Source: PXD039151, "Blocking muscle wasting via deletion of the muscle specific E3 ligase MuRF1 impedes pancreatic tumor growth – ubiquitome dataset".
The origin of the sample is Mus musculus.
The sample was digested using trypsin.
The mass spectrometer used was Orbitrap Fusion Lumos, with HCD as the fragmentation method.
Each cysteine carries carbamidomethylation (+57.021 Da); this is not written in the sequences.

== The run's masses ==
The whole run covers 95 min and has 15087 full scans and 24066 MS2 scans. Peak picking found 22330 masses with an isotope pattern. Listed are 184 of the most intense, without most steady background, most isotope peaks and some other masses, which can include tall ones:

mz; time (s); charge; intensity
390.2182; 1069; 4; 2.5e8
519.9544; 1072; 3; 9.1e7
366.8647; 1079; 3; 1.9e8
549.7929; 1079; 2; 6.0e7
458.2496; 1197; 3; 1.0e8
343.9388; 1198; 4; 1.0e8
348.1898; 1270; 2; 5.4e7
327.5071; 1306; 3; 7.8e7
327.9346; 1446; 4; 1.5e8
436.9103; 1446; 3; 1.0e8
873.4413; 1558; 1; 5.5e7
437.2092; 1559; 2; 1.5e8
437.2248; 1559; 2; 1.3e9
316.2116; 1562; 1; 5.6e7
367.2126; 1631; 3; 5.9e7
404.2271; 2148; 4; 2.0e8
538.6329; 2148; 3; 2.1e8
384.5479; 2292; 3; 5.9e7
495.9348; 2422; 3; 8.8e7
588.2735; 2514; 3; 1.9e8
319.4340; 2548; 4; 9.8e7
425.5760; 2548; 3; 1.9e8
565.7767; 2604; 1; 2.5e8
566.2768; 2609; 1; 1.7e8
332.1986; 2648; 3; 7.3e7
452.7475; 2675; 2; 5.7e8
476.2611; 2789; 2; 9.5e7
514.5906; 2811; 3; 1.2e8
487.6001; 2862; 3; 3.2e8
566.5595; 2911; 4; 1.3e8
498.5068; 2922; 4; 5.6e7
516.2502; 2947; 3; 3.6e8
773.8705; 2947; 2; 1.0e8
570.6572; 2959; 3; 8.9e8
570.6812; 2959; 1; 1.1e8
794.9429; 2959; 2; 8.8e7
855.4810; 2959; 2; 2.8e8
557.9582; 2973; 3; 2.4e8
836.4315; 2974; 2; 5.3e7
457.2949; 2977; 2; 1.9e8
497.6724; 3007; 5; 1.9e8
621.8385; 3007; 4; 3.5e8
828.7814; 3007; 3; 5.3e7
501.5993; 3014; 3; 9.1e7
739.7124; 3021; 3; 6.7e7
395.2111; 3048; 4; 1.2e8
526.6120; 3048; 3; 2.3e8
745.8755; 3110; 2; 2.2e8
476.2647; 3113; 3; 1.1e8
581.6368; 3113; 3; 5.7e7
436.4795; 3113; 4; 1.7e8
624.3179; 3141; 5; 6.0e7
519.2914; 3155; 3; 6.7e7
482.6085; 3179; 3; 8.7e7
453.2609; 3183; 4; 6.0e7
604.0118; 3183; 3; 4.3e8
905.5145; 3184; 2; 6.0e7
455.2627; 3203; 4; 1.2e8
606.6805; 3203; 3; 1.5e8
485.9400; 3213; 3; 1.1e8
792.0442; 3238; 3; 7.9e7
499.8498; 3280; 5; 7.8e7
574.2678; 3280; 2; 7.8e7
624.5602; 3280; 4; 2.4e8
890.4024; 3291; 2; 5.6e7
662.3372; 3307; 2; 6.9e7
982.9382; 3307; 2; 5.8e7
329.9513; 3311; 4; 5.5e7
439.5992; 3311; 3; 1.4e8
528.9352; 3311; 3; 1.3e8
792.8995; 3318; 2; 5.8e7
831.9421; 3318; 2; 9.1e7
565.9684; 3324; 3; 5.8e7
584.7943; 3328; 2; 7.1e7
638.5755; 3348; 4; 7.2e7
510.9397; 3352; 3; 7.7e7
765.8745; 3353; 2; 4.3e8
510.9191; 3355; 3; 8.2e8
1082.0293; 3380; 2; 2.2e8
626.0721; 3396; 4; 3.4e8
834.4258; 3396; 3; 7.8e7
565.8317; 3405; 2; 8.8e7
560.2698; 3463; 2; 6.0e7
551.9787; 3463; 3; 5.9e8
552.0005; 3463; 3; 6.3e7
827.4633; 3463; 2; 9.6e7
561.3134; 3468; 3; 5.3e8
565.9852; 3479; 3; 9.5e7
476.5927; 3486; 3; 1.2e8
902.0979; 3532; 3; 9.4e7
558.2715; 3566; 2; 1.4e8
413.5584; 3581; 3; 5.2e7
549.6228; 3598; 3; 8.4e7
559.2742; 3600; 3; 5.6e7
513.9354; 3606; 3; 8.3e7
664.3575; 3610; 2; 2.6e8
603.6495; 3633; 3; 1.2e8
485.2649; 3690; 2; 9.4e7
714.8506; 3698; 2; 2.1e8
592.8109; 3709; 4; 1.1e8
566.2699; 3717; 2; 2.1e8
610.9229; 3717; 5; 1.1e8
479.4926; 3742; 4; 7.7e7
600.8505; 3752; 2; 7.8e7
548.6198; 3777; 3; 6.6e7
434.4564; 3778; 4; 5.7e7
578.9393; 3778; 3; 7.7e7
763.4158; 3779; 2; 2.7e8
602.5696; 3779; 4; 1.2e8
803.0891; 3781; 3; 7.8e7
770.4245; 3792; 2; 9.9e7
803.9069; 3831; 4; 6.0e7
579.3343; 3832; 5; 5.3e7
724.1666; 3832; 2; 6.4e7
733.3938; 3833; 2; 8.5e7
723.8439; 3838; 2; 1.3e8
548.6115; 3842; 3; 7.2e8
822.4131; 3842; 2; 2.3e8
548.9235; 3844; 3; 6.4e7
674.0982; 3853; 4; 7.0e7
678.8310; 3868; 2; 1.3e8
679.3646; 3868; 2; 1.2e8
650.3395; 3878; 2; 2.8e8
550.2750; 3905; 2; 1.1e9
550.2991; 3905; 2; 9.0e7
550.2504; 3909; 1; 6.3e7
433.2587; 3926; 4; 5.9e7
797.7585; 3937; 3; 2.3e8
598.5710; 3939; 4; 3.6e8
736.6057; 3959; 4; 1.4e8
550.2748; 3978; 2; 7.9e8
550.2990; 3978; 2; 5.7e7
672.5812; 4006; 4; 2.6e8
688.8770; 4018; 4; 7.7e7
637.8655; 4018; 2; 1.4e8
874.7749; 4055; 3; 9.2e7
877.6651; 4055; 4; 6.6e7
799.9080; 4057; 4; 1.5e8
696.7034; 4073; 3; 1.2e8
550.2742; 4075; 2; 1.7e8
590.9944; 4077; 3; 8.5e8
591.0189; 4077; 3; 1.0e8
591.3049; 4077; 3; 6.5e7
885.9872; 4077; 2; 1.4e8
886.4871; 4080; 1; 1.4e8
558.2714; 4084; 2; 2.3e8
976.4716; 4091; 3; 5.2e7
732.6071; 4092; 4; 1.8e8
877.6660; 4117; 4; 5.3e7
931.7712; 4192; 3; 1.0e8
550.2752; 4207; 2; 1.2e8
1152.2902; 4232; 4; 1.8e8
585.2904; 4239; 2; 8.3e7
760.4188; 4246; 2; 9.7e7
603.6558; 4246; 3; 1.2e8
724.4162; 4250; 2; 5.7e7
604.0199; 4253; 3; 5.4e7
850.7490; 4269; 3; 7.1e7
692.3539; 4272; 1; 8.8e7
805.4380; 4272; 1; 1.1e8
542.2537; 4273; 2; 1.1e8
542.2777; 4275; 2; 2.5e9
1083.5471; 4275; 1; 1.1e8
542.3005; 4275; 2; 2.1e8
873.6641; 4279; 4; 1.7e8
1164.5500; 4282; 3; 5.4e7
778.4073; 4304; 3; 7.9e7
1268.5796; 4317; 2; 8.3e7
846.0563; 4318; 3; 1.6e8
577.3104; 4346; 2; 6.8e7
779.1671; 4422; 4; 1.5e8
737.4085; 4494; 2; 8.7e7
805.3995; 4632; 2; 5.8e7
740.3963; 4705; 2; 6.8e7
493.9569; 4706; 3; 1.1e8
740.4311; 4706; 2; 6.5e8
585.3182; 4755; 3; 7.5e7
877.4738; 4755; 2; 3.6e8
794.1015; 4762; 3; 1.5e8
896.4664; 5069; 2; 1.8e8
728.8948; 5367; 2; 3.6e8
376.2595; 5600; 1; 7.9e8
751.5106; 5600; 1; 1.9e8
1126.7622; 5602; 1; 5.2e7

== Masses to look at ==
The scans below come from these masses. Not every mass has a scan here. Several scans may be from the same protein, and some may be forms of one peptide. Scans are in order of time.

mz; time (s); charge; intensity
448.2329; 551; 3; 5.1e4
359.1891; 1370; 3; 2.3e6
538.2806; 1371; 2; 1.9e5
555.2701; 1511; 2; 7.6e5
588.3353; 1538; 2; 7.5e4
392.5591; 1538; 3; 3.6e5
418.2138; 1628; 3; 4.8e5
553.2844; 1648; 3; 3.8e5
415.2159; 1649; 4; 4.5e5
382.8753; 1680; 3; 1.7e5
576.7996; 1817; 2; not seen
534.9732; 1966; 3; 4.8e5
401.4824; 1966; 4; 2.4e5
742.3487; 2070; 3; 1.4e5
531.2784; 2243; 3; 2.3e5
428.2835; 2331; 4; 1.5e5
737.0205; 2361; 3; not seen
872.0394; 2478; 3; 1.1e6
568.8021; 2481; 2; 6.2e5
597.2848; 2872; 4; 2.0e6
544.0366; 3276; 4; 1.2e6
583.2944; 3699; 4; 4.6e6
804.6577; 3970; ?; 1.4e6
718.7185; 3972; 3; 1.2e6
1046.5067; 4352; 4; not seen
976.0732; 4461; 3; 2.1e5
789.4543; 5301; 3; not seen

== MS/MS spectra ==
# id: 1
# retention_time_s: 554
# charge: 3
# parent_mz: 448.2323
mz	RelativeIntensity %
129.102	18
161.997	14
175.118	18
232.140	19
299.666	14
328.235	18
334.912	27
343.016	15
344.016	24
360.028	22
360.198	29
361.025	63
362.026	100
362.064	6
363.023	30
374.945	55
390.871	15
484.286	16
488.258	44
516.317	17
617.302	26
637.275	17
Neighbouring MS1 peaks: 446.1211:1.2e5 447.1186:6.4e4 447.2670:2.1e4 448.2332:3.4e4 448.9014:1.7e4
Leading candidate: K(gg)IQNQEQQGR
Assignment confidence: high, 99%
Interpreted peaks: y1 = 175.118 | y2 = 232.140 | b4^2+ = 299.666 | a2 = 328.235 | y3 = 360.198 | b3 = 484.286 | y4 = 488.258 | y5 = 617.302

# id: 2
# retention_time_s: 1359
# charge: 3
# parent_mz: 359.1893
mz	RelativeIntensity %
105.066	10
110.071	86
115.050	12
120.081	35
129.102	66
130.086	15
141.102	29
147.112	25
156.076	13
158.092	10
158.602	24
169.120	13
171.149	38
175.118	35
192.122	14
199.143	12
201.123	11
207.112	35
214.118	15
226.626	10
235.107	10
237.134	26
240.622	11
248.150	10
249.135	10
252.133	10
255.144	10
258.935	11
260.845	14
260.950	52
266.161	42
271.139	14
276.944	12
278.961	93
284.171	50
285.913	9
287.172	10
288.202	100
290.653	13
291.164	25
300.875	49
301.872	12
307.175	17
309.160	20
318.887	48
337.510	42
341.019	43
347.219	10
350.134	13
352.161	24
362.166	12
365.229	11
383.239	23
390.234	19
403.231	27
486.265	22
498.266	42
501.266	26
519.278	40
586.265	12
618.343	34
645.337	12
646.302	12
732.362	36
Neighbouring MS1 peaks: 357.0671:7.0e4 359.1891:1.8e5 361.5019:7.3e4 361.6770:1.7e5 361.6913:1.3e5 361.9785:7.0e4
Leading candidate: TK(gg)SFDVHK
Assignment confidence: high, 99%
Interpreted peaks: immonium H = 110.071 | immonium F = 120.081 | y1-18 = 129.102 | y1-17 = 130.086 | y1 = 147.112 | y3^2+ = 192.122 | b3-18^2+ = 207.112 | y2-18 = 266.161 | y2 = 284.171 | internal SFD = 350.134 | internal DVH = 352.161 | y3-18 = 365.229 | y3 = 383.239 | a3 = 403.231 | y4 = 498.266 | y5 = 645.337 | y6 = 732.362
Looks chimeric with: VVEVGSK (2+), giving b2 = 199.143 | y3 = 291.164 | y4 = 390.234 | y5 = 519.278 | y6 = 618.343

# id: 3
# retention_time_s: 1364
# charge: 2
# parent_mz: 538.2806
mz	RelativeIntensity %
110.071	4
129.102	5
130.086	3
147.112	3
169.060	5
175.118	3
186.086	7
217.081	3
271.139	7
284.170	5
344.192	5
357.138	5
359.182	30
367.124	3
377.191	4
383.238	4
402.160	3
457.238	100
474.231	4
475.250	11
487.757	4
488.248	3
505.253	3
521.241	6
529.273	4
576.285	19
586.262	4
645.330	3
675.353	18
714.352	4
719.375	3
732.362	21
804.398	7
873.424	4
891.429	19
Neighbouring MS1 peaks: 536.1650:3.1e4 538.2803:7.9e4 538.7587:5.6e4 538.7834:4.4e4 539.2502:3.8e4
Same neutral mass as scan 2, at another charge and at about the same time. Shared peaks include that scan's y1, y2, y3, y5 and y6.
Leading candidate: TK(gg)SFDVHK
Assignment confidence: high, 99%
Interpreted peaks: immonium H = 110.071 | y1-18 = 129.102 | y1-17 = 130.086 | y1 = 147.112 | y2 = 284.170 | b2 = 344.192 | y3 = 383.238 | y7^2+ = 487.757 | precursor-18^2+ = 529.273 | y5 = 645.330 | y6-18 = 714.352 | y6 = 732.362

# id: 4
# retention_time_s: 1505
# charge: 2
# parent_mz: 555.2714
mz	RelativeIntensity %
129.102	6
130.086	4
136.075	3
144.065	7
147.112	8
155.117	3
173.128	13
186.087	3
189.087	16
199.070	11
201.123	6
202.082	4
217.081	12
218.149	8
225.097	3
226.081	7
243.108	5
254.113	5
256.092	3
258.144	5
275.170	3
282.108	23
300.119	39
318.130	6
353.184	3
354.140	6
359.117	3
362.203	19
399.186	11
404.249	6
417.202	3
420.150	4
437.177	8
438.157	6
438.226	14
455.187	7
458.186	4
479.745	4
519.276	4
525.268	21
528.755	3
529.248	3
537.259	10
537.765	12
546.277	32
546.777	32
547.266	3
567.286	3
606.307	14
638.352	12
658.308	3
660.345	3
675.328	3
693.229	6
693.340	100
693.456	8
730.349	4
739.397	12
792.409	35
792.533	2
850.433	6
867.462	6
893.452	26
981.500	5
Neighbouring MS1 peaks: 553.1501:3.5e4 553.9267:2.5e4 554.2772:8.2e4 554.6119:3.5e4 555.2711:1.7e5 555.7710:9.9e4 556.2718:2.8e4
Leading candidate: DTTVSSDSVAK
Assignment confidence: high, 99%
Interpreted peaks: y1-18 = 129.102 | y1-17 = 130.086 | y1 = 147.112 | a2 = 189.087 | b2-18 = 199.070 | y2-17 = 201.123 | b2 = 217.081 | y2 = 218.149 | internal SVA = 258.144 | b3-18 = 300.119 | b3 = 318.130 | b4-18 = 399.186 | y4 = 404.249 | b4 = 417.202 | y9-18^2+ = 438.226 | y5 = 519.276 | y6 = 606.307 | y7-18 = 675.328 | y7 = 693.340 | y8 = 792.409 | y9 = 893.452
Looks chimeric with: QNQTLYSQK (2+), giving b2 = 243.108 | y2 = 275.170 | y3 = 362.203 | y4 = 525.268 | y5 = 638.352 | y6 = 739.397 | y8 = 981.500

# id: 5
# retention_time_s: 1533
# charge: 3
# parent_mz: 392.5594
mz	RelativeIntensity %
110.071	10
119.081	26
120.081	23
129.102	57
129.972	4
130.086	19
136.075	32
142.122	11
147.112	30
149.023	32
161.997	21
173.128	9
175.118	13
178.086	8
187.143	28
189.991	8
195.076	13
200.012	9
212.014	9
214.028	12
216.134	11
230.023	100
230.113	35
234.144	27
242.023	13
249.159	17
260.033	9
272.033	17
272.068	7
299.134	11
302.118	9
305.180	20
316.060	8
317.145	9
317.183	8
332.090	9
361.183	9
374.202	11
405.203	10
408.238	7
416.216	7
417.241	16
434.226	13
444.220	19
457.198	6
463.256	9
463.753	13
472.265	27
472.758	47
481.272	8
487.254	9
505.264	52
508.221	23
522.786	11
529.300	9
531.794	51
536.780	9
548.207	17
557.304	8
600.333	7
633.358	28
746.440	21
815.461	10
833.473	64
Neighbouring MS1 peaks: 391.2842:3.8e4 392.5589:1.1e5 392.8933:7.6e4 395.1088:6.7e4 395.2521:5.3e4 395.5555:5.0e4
Leading candidate: ITQSLKAEASK
Assignment confidence: high, 99%
Interpreted peaks: y1-18 = 129.102 | y1-17 = 130.086 | y1 = 147.112 | a2 = 187.143 | y2-18 = 216.134 | internal TQ = 230.113 | y2 = 234.144 | internal TQS-18 = 299.134 | y3 = 305.180 | internal TQS = 317.145 | y6^2+ = 317.183 | y8-18^2+ = 408.238 | y4-18 = 416.216 | y8^2+ = 417.241 | y4 = 434.226 | b9-17^2+ = 463.256 | y9-18^2+ = 472.265 | y9-17^2+ = 472.758 | y9^2+ = 481.272 | y5-18 = 487.254 | y5 = 505.264 | y10-18^2+ = 522.786 | y10^2+ = 531.794 | y6 = 633.358 | y7 = 746.440 | y8-18 = 815.461 | y8 = 833.473

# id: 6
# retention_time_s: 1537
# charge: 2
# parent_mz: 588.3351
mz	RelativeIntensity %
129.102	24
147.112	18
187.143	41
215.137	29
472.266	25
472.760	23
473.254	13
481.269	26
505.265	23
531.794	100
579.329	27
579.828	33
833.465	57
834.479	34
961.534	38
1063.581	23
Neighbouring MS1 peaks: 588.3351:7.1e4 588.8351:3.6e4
The same neutral mass as scan 5, in a different charge state and at about the same time. The peaks in common include that scan's y1, y5, y8, y9^2+ and y10^2+.
Leading candidate: ITQSLKAEASK
Assignment confidence: high, 99%
Interpreted peaks: y1-18 = 129.102 | y1 = 147.112 | a2 = 187.143 | b2 = 215.137 | y9-18^2+ = 472.266 | y9-17^2+ = 472.760 | y9^2+ = 481.269 | y5 = 505.265 | y10^2+ = 531.794 | precursor-18^2+ = 579.329 | precursor-17^2+ = 579.828 | y8 = 833.465 | y9 = 961.534

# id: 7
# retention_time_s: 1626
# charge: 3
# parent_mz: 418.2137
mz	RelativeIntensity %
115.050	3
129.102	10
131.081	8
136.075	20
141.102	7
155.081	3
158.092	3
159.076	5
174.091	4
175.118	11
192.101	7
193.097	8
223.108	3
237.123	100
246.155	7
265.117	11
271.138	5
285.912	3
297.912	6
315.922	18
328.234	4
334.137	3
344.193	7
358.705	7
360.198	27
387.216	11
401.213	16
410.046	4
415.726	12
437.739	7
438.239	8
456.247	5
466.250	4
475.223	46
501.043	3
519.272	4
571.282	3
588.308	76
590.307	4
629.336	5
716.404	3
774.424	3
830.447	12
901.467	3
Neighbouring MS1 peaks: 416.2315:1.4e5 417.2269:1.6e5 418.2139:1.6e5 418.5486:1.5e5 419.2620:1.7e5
Leading candidate: TYSAK(gg)LDNAR
Assignment confidence: high, 99%
Interpreted peaks: internal SA-28 = 131.081 | immonium Y = 136.075 | y1-17 = 158.092 | internal SA = 159.076 | y1 = 175.118 | a2 = 237.123 | y2 = 246.155 | b2 = 265.117 | b3-18 = 334.137 | y3 = 360.198 | internal SAK(gg) = 401.213 | y6^2+ = 415.726 | y4 = 475.223 | y5-17 = 571.282 | y5 = 588.308 | y6 = 830.447

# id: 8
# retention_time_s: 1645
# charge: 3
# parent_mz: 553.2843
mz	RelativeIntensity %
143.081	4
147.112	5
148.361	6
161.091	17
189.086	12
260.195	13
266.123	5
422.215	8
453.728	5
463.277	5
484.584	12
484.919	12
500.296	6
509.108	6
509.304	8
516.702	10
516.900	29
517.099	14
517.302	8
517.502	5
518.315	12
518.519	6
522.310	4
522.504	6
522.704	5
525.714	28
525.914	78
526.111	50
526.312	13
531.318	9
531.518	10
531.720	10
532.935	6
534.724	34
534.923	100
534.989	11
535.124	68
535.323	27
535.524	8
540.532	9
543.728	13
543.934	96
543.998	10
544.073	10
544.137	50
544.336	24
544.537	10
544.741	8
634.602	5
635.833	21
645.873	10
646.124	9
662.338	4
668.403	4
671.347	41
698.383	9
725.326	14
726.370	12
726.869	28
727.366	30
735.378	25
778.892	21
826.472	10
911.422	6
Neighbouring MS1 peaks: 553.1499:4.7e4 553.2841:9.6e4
Leading candidate: TSQASEEVKTHAEIK
Assignment confidence: high, 99%
Interpreted peaks: y1 = 147.112 | a2 = 161.091 | b2 = 189.086 | y2 = 260.195 | y8^2+ = 463.277 | y11^2+ = 635.833 | y12-18^2+ = 662.338 | y12^2+ = 671.347 | y6 = 698.383 | y13-18^2+ = 726.370 | y13-17^2+ = 726.869 | y13-17^2+ 13C = 727.366 | y13^2+ = 735.378 | y14^2+ = 778.892 | y7 = 826.472

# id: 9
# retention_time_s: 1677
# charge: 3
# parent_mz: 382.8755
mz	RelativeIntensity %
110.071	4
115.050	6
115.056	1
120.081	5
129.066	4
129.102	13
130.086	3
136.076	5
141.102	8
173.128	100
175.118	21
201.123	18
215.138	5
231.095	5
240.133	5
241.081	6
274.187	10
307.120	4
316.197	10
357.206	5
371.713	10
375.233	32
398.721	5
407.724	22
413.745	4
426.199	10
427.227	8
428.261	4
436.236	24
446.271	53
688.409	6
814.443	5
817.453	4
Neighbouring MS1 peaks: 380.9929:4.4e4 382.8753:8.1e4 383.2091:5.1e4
Leading candidate: SLEEK(gg)ATVR
Assignment confidence: high, 99%
Interpreted peaks: a2 = 173.128 | y1 = 175.118 | b2 = 201.123 | y2 = 274.187 | y3 = 375.233 | y4-18 = 428.261 | y4 = 446.271 | y5 = 688.409 | y6 = 817.453

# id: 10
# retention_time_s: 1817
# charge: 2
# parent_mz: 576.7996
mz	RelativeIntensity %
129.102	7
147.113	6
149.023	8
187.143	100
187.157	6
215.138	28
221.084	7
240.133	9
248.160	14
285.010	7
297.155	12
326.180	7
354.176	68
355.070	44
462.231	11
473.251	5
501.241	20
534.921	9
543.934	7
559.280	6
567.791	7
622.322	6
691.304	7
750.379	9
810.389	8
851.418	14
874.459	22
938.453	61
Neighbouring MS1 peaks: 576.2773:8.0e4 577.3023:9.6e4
Leading candidate: TLSTQM(ox)NITK
Assignment confidence: high, 99%
Interpreted peaks: y1-18 = 129.102 | y1 = 147.113 | a2 = 187.143 | b2 = 215.138 | y2 = 248.160 | precursor-18^2+ = 567.791 | y5 = 622.322 | y6 = 750.379 | y7 = 851.418 | y8-64 = 874.459 | y8 = 938.453

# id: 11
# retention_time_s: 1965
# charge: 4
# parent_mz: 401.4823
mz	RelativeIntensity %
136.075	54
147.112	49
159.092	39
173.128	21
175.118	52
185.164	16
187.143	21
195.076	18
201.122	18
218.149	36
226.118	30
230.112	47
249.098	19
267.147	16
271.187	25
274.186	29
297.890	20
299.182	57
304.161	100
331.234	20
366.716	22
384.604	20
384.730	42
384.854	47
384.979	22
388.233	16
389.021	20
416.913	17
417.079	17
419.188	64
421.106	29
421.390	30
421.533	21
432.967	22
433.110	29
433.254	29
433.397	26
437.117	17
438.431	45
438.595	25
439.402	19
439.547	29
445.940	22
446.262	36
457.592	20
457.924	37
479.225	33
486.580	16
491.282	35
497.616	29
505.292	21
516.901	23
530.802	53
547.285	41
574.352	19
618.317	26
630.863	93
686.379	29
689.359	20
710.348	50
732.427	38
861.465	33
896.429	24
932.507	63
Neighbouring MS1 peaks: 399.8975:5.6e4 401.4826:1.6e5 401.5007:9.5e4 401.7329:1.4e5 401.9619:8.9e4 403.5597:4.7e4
Compared with scan 5, this peptide measures about 427.24 Da heavier. Shared peaks include that scan's y1. Shifted by that mass, divided by the ion's charge: that scan's y3 to 732.427 (y7 here), y4 to 861.465 (y8 here), y5 to 932.507 (y9 here), y6^2+ to 530.802 (y10^2+ here), y8^2+ to 630.863 (y12^2+ here).
Leading candidate: ITQSLKAEASKDIAK
Assignment confidence: high, 99%
Interpreted peaks: y1 = 147.112 | a2 = 187.143 | y2-17 = 201.122 | y2 = 218.149 | y3 = 331.234 | y7^2+ = 366.716 | y4 = 446.262 | y10^2+ = 530.802 | y5 = 574.352 | y12^2+ = 630.863 | y13-17^2+ = 686.379 | y7 = 732.427 | y8 = 861.465 | y9 = 932.507
Looks chimeric with: KETHIVWYKDER (4+), giving y1 = 175.118 | y2 = 304.161 | y3 = 419.188 | y4 = 547.285 | y5 = 710.348 | y6 = 896.429

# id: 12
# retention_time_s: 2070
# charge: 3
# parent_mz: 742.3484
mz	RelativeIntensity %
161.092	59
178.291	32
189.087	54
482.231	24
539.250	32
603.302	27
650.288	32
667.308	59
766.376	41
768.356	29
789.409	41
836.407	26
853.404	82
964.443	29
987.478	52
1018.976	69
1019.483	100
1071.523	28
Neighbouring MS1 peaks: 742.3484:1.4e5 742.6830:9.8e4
Leading candidate: TSSDVSLHGSVSSQSVQM(ox)SASK
Assignment confidence: fairly high, 90%
Interpreted peaks: a2 = 161.092 | b2 = 189.087 | y9-18^2+ = 482.231 | y5 = 539.250 | y6-17 = 650.288 | y6 = 667.308 | y7 = 766.376 | y15^2+ = 768.356 | y8-64 = 789.409 | y8 = 853.404 | y9-17 = 964.443 | y20^2+ = 1018.976 | y20^2+ 13C = 1019.483

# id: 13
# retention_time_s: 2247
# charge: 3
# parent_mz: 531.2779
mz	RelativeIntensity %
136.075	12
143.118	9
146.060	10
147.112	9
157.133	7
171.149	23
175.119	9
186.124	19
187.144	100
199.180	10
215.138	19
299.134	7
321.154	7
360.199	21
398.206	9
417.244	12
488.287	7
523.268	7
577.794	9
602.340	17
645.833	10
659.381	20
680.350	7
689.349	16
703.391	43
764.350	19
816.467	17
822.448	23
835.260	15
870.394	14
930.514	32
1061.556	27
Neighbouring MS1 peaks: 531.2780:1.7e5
Leading candidate: TLSTQMNITK(gg)GQR
Assignment confidence: high, 99%
Interpreted peaks: y1 = 175.119 | a2 = 187.144 | b2 = 215.138 | y3 = 360.199 | y4 = 602.340 | y10^2+ = 645.833 | y11-18^2+ = 680.350 | y11^2+ = 689.349 | y5 = 703.391 | y6 = 816.467 | y7 = 930.514 | y8 = 1061.556

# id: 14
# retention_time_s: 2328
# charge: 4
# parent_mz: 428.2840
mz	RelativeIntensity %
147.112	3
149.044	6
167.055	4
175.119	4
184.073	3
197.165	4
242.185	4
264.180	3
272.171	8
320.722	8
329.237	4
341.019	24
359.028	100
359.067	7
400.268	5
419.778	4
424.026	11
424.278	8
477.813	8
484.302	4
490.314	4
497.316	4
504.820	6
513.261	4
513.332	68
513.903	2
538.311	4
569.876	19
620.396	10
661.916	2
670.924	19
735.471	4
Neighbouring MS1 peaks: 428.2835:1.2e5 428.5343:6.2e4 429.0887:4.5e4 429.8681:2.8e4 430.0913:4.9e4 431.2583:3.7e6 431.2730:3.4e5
Leading candidate: KIKTTLAARILTKPR
Assignment confidence: high, 99%
Interpreted peaks: y1 = 175.119 | b2 = 242.185 | y2 = 272.171 | y3 = 400.268 | precursor-17^4+ = 424.026 | precursor-17^4+ 13C = 424.278 | y8^2+ = 477.813 | y13^3+ = 490.314 | y9-17^2+ = 504.820 | y9^2+ = 513.332 | y10^2+ = 569.876 | y11^2+ = 620.396 | y12-18^2+ = 661.916 | y12^2+ = 670.924

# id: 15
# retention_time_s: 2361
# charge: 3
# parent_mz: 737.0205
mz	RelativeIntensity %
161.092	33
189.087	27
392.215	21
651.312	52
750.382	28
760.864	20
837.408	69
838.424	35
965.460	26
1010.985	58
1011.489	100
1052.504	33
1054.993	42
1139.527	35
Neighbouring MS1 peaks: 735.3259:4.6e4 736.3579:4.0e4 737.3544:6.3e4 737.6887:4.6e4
Compared with scan 12, the neutral mass is about 15.98 Da lighter. Recurring here: that scan's b2. Shifted by that mass, divided by the ion's charge: that scan's y6 to 651.312, y7 to 750.382, y8 to 837.408, y20^2+ to 1010.985.
Leading candidate: TSSDVSLHGSVSSQSVQMSASK
Assignment confidence: fairly high, 90%
Interpreted peaks: a2 = 161.092 | b2 = 189.087 | y4 = 392.215 | y6 = 651.312 | y7 = 750.382 | y8 = 837.408 | y9 = 965.460 | y20^2+ = 1010.985 | y20^2+ 13C = 1011.489 | y10 = 1052.504 | y11 = 1139.527

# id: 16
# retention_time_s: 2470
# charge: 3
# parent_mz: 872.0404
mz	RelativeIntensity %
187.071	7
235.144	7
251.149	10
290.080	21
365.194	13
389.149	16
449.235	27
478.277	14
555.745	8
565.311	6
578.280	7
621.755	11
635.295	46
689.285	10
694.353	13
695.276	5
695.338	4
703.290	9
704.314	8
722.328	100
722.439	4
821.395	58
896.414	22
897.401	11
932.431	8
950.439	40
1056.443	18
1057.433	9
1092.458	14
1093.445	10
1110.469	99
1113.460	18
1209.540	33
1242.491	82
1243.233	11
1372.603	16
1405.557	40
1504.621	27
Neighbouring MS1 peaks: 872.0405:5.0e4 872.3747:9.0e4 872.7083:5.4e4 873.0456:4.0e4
Leading candidate: IHNLSESDCGEYVCEVSGEGGTSK
Assignment confidence: high, 99%
Interpreted peaks: internal GE = 187.071 | b2 = 251.149 | internal CE = 290.080 | b3 = 365.194 | internal VCE = 389.149 | y5 = 449.235 | b4 = 478.277 | y11^2+ = 555.745 | b5 = 565.311 | y6 = 578.280 | b11^2+ = 621.755 | y7 = 635.295 | b6 = 694.353 | b12^2+ = 703.290 | y8-18 = 704.314 | y8 = 722.328 | y9 = 821.395 | b8 = 896.414 | y10-18 = 932.431 | y10 = 950.439 | b9 = 1056.443 | y11-18 = 1092.458 | y11-17 = 1093.445 | y11 = 1110.469 | b10 = 1113.460 | y12 = 1209.540 | b11 = 1242.491 | y13 = 1372.603 | b12 = 1405.557 | b13 = 1504.621

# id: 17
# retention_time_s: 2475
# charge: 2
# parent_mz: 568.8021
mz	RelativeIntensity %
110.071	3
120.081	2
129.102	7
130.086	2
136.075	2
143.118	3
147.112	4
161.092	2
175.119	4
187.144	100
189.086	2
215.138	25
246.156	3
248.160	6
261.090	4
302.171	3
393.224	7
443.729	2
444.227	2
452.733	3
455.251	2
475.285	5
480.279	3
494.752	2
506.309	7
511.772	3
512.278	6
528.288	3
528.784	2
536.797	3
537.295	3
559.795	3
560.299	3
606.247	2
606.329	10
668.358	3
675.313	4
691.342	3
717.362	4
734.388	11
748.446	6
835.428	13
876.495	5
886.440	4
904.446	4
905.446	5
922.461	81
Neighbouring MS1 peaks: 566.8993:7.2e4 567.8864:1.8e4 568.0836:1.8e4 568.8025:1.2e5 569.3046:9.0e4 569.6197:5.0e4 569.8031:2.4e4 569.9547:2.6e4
Relative to scan 10, this peptide measures about 16.00 Da lighter. The peaks in common include scan 10's b2, y1 and y2. Moved by the same mass: that scan's y5 to 606.329, y6 to 734.388, y7 to 835.428, y8 to 922.461.
Leading candidate: TLSTQMNITK
Assignment confidence: high, 99%
Interpreted peaks: y1-18 = 129.102 | y1-17 = 130.086 | y1 = 147.112 | internal ST-28 = 161.092 | a2 = 187.144 | internal ST = 189.086 | b2 = 215.138 | y2 = 248.160 | b3 = 302.171 | y8-18^2+ = 452.733 | y4 = 475.285 | precursor-18^2+ = 559.795 | precursor-17^2+ = 560.299 | y5 = 606.329 | y6-17 = 717.362 | y6 = 734.388 | y7 = 835.428 | y8-18 = 904.446 | y8-17 = 905.446 | y8 = 922.461

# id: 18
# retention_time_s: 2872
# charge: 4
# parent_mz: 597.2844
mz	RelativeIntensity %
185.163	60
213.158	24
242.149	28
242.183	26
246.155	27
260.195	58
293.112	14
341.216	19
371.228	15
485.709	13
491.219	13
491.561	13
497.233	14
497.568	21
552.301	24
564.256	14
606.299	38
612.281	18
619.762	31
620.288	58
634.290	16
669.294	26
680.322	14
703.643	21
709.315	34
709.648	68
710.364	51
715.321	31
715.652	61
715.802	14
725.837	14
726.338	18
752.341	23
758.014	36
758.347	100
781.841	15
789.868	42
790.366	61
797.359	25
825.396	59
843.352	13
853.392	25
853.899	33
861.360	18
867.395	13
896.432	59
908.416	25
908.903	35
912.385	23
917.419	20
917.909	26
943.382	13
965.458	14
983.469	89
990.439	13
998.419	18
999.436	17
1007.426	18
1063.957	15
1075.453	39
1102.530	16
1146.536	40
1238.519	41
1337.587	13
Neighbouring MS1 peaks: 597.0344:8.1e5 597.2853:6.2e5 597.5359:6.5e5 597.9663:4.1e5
Leading candidate: LKEN(deam)GHFQFHYSADGTYELK at M+1
Assignment confidence: fairly high, 90%
Interpreted peaks: b2 = 242.183 | y2 = 260.195 | internal YE = 293.112 | b3 = 371.228 | b12^3+ = 497.233 | b12^3+ 13C = 497.568 | y4 = 552.301 | b10^2+ = 620.288 | b18^3+ = 709.315 | b18^3+ 13C = 709.648 | y6 = 710.364 | y18^3+ = 715.321 | y18^3+ 13C = 715.652 | y19^3+ = 758.014 | y19^3+ 13C = 758.347 | y7 = 825.396 | y14^2+ = 853.392 | y14^2+ 13C = 853.899 | y8 = 896.432 | b16-18^2+ = 908.416 | b16-17^2+ = 908.903 | b16^2+ = 917.419 | y9-18 = 965.458 | y9 = 983.469 | b17-17^2+ = 990.439 | y17-17^2+ = 999.436 | y18-17^2+ = 1063.957 | b9 = 1102.530 | y10 = 1146.536

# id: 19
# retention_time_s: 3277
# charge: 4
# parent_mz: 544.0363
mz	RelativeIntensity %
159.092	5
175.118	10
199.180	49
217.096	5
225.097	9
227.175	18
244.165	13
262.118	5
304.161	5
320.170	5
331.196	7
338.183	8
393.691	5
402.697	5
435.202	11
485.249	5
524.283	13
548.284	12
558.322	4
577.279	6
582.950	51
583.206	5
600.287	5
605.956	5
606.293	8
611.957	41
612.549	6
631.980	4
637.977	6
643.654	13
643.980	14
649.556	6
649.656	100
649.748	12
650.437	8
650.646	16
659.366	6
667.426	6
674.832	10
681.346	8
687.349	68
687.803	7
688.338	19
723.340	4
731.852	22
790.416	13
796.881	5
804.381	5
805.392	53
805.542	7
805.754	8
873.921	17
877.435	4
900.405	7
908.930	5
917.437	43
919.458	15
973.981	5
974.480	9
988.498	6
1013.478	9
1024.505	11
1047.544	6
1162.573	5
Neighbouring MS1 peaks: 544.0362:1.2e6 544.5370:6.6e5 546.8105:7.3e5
Leading candidate: ILLSHFNWDKEK(gg)LMER
Assignment confidence: high, 99%
Interpreted peaks: immonium W = 159.092 | y1 = 175.118 | a2 = 199.180 | internal SH = 225.097 | b2 = 227.175 | internal FN = 262.118 | y2 = 304.161 | internal LSH-18 = 320.170 | internal LSH = 338.183 | y3 = 435.202 | internal LSHF = 485.249 | y7^2+ = 524.283 | y4 = 548.284 | y12^3+ = 582.950 | y13^3+ = 611.957 | y14^3+ = 649.656 | y9^2+ = 674.832 | y15^3+ = 687.349 | y10-17^2+ = 723.340 | y10^2+ = 731.852 | y5 = 790.416 | y11-17^2+ = 796.881 | y11^2+ = 805.392 | y12^2+ = 873.921 | y13-17^2+ = 908.930 | y13^2+ = 917.437 | y6 = 919.458 | y14^2+ = 973.981 | y14^2+ 13C = 974.480 | y8 = 1162.573

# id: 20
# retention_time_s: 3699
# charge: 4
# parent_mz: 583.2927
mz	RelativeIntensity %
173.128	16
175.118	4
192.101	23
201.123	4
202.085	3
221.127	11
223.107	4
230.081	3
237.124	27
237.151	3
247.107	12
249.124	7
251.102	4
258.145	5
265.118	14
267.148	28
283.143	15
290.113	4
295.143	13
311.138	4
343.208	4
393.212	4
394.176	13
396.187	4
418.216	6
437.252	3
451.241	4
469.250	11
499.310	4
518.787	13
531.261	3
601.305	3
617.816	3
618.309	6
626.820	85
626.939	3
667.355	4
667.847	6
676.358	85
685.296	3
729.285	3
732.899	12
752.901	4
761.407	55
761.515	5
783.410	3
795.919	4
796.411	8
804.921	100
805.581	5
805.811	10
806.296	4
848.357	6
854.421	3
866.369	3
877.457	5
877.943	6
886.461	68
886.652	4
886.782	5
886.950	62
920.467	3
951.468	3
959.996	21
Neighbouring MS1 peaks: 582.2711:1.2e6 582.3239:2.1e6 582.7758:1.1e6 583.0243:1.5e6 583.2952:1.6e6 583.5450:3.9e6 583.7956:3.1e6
Leading candidate: YTFFYSGIVSEVHATERPAR
Assignment confidence: high, 99%
Interpreted peaks: y1 = 175.118 | internal TF-28 = 221.127 | internal YS-28 = 223.107 | a2 = 237.124 | b2-18 = 247.107 | internal TF = 249.124 | internal YS = 251.102 | internal SGI = 258.145 | b2 = 265.118 | internal FF-28 = 267.148 | internal FY-28 = 283.143 | internal FF = 295.143 | internal FY = 311.138 | y3 = 343.208 | b3-18 = 394.176 | y11^3+ = 418.216 | y12^3+ = 451.241 | y8^2+ = 469.250 | y4 = 499.310 | y9^2+ = 518.787 | y11-18^2+ = 617.816 | y11-17^2+ = 618.309 | y11^2+ = 626.820 | y12-18^2+ = 667.355 | y12-17^2+ = 667.847 | y12^2+ = 676.358 | y13^2+ = 732.899 | y14-17^2+ = 752.901 | y14^2+ = 761.407 | y7-17 = 783.410 | y15-18^2+ = 795.919 | y15-17^2+ = 796.411 | y15^2+ = 804.921 | b7-18 = 848.357 | b7 = 866.369 | y16-18^2+ = 877.457 | y16-17^2+ = 877.943 | y16^2+ = 886.461 | y8-17 = 920.467 | y17-17^2+ = 951.468 | y17^2+ = 959.996

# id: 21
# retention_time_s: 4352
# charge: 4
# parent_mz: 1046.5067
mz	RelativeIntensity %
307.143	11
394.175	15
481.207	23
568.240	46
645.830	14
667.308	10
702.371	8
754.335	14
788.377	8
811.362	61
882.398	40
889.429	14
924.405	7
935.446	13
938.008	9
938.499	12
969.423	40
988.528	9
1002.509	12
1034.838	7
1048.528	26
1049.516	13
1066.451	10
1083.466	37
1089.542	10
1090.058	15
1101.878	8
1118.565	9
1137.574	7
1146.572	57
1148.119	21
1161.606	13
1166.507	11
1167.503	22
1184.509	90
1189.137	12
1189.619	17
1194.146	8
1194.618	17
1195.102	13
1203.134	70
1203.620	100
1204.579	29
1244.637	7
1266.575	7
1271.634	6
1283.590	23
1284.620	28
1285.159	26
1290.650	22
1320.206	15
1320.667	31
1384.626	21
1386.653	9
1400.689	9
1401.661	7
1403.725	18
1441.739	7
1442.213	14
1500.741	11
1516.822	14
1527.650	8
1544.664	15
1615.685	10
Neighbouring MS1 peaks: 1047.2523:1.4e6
Leading candidate: LSSNKEEFILEILKTETSDGGLYACTVTNSAGSVSSSCK
Assignment confidence: high, 99%
Interpreted peaks: y2 = 307.143 | y3 = 394.175 | y4 = 481.207 | y5 = 568.240 | b11^2+ = 645.830 | y6 = 667.308 | b12^2+ = 702.371 | y7 = 754.335 | b7 = 788.377 | y8 = 811.362 | y9 = 882.398 | b8 = 935.446 | b16^2+ = 938.008 | y10 = 969.423 | b17^2+ = 988.528 | b9 = 1048.528 | y11-17 = 1066.451 | y11 = 1083.466 | b19^2+ = 1089.542 | b21-18^2+ = 1137.574 | b21^2+ = 1146.572 | b10 = 1161.606 | y12-18 = 1166.507 | y12-17 = 1167.503 | y12 = 1184.509 | b22-17^2+ = 1194.618 | b22^2+ = 1203.134 | y13-17 = 1266.575 | y13 = 1283.590 | b11 = 1290.650 | y14 = 1384.626 | b12 = 1403.725 | b26-17^2+ = 1442.213 | b13 = 1516.822 | y15-17 = 1527.650 | y15 = 1544.664 | y16 = 1615.685

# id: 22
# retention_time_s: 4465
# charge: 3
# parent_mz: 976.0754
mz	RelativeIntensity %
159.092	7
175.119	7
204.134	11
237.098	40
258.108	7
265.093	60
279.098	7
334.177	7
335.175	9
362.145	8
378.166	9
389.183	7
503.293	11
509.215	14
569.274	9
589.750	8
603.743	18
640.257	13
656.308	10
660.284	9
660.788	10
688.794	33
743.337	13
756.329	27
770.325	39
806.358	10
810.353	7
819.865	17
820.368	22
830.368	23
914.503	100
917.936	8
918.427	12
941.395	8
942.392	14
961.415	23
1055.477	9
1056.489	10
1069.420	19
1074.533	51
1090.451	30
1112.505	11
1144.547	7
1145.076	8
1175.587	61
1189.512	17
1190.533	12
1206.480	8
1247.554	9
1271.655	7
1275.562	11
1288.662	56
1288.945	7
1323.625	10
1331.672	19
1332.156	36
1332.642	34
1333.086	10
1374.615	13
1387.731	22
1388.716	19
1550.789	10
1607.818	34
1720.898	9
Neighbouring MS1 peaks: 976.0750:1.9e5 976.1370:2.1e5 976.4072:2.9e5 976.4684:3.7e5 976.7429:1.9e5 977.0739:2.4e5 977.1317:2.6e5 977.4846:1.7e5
Leading candidate: FASMSAQSMSSMQESFVEMSSSSFMGK
Assignment confidence: fairly high, 90%
Interpreted peaks: y2 = 204.134 | y3 = 335.175 | y5 = 569.274 | y6 = 656.308 | y12-17^2+ = 660.284 | y12-17^2+ 13C = 660.788 | y7 = 743.337 | b8 = 810.353 | y8 = 830.368 | b9 = 941.395 | y9 = 961.415 | y10 = 1090.451 | y11 = 1189.512

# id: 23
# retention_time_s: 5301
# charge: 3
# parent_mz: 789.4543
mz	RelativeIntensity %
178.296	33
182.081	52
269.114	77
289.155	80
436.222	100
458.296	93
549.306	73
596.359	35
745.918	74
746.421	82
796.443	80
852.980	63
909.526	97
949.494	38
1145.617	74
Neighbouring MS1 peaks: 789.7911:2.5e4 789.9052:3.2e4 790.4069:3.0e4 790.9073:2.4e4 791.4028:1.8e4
Leading candidate: (fo)-LFFILLTPANHSVADKIPLTK
Assignment confidence: very low, 35%
Interpreted peaks: b2 = 289.155 | b3 = 436.222 | y4 = 458.296 | b4 = 549.306 | y14^2+ = 745.918 | y14^2+ 13C = 746.421 | y15^2+ = 796.443 | y16^2+ = 852.980 | y17^2+ = 909.526

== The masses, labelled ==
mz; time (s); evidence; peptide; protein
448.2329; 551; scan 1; K(gg)IQNQEQQGR; Ttn
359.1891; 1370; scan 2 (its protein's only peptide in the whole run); TK(gg)SFDVHK; Klhl31 (rests on one peptide)
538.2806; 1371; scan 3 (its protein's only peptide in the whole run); TK(gg)SFDVHK; Klhl31 (rests on one peptide)
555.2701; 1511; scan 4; DTTVSSDSVAK; Ttn
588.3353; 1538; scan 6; ITQSLKAEASK; Ttn
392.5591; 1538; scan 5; ITQSLKAEASK; Ttn
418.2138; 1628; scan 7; TYSAK(gg)LDNAR; Lmna
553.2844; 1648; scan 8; TSQASEEVKTHAEIK; Ttn
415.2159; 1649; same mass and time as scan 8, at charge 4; TSQASEEVKTHAEIK; Ttn
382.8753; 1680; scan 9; SLEEK(gg)ATVR; Ttn
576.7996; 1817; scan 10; TLSTQM(ox)NITK; Ttn
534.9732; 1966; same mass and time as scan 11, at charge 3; ITQSLKAEASKDIAK; Ttn
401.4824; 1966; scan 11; ITQSLKAEASKDIAK; Ttn
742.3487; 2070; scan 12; TSSDVSLHGSVSSQSVQM(ox)SASK; Ttn
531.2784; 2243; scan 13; TLSTQMNITK(gg)GQR; Ttn
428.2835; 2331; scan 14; KIKTTLAARILTKPR; Ttn
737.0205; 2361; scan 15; TSSDVSLHGSVSSQSVQMSASK; Ttn
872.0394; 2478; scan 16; IHNLSESDCGEYVCEVSGEGGTSK; Ttn
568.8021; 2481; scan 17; TLSTQMNITK; Ttn
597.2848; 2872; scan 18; LKEN(deam)GHFQFHYSADGTYELK at M+1; Ttn
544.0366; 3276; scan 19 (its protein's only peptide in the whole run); ILLSHFNWDKEK(gg)LMER; Arih1 (rests on one peptide)
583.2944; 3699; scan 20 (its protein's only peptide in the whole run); YTFFYSGIVSEVHATERPAR; Cmya5 (rests on one peptide)
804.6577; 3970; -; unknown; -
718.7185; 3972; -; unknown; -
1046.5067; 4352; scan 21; LSSNKEEFILEILKTETSDGGLYACTVTNSAGSVSSSCK; Ttn
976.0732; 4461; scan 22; FASMSAQSMSSMQESFVEMSSSSFMGK; Ttn
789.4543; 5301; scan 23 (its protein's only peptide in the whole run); (fo)-LFFILLTPANHSVADKIPLTK (only a guess); Vps13a, if the peptide is right (rests on one peptide)

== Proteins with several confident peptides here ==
- Scans 1, 4, 5, 6, 8, 9, 10, 11, 12, 13, 14, 15, 16, 17, 18, 21 and 22: 14 peptides of Titin (Ttn, A2ASS6). These scans cover residues 34334-34357, 34509-34523, 34547-34590, 34649-34659, 34689-34727, 34817-34844, 35027-35048, 35069-35095 and 35157-35166 of its 35213 residues.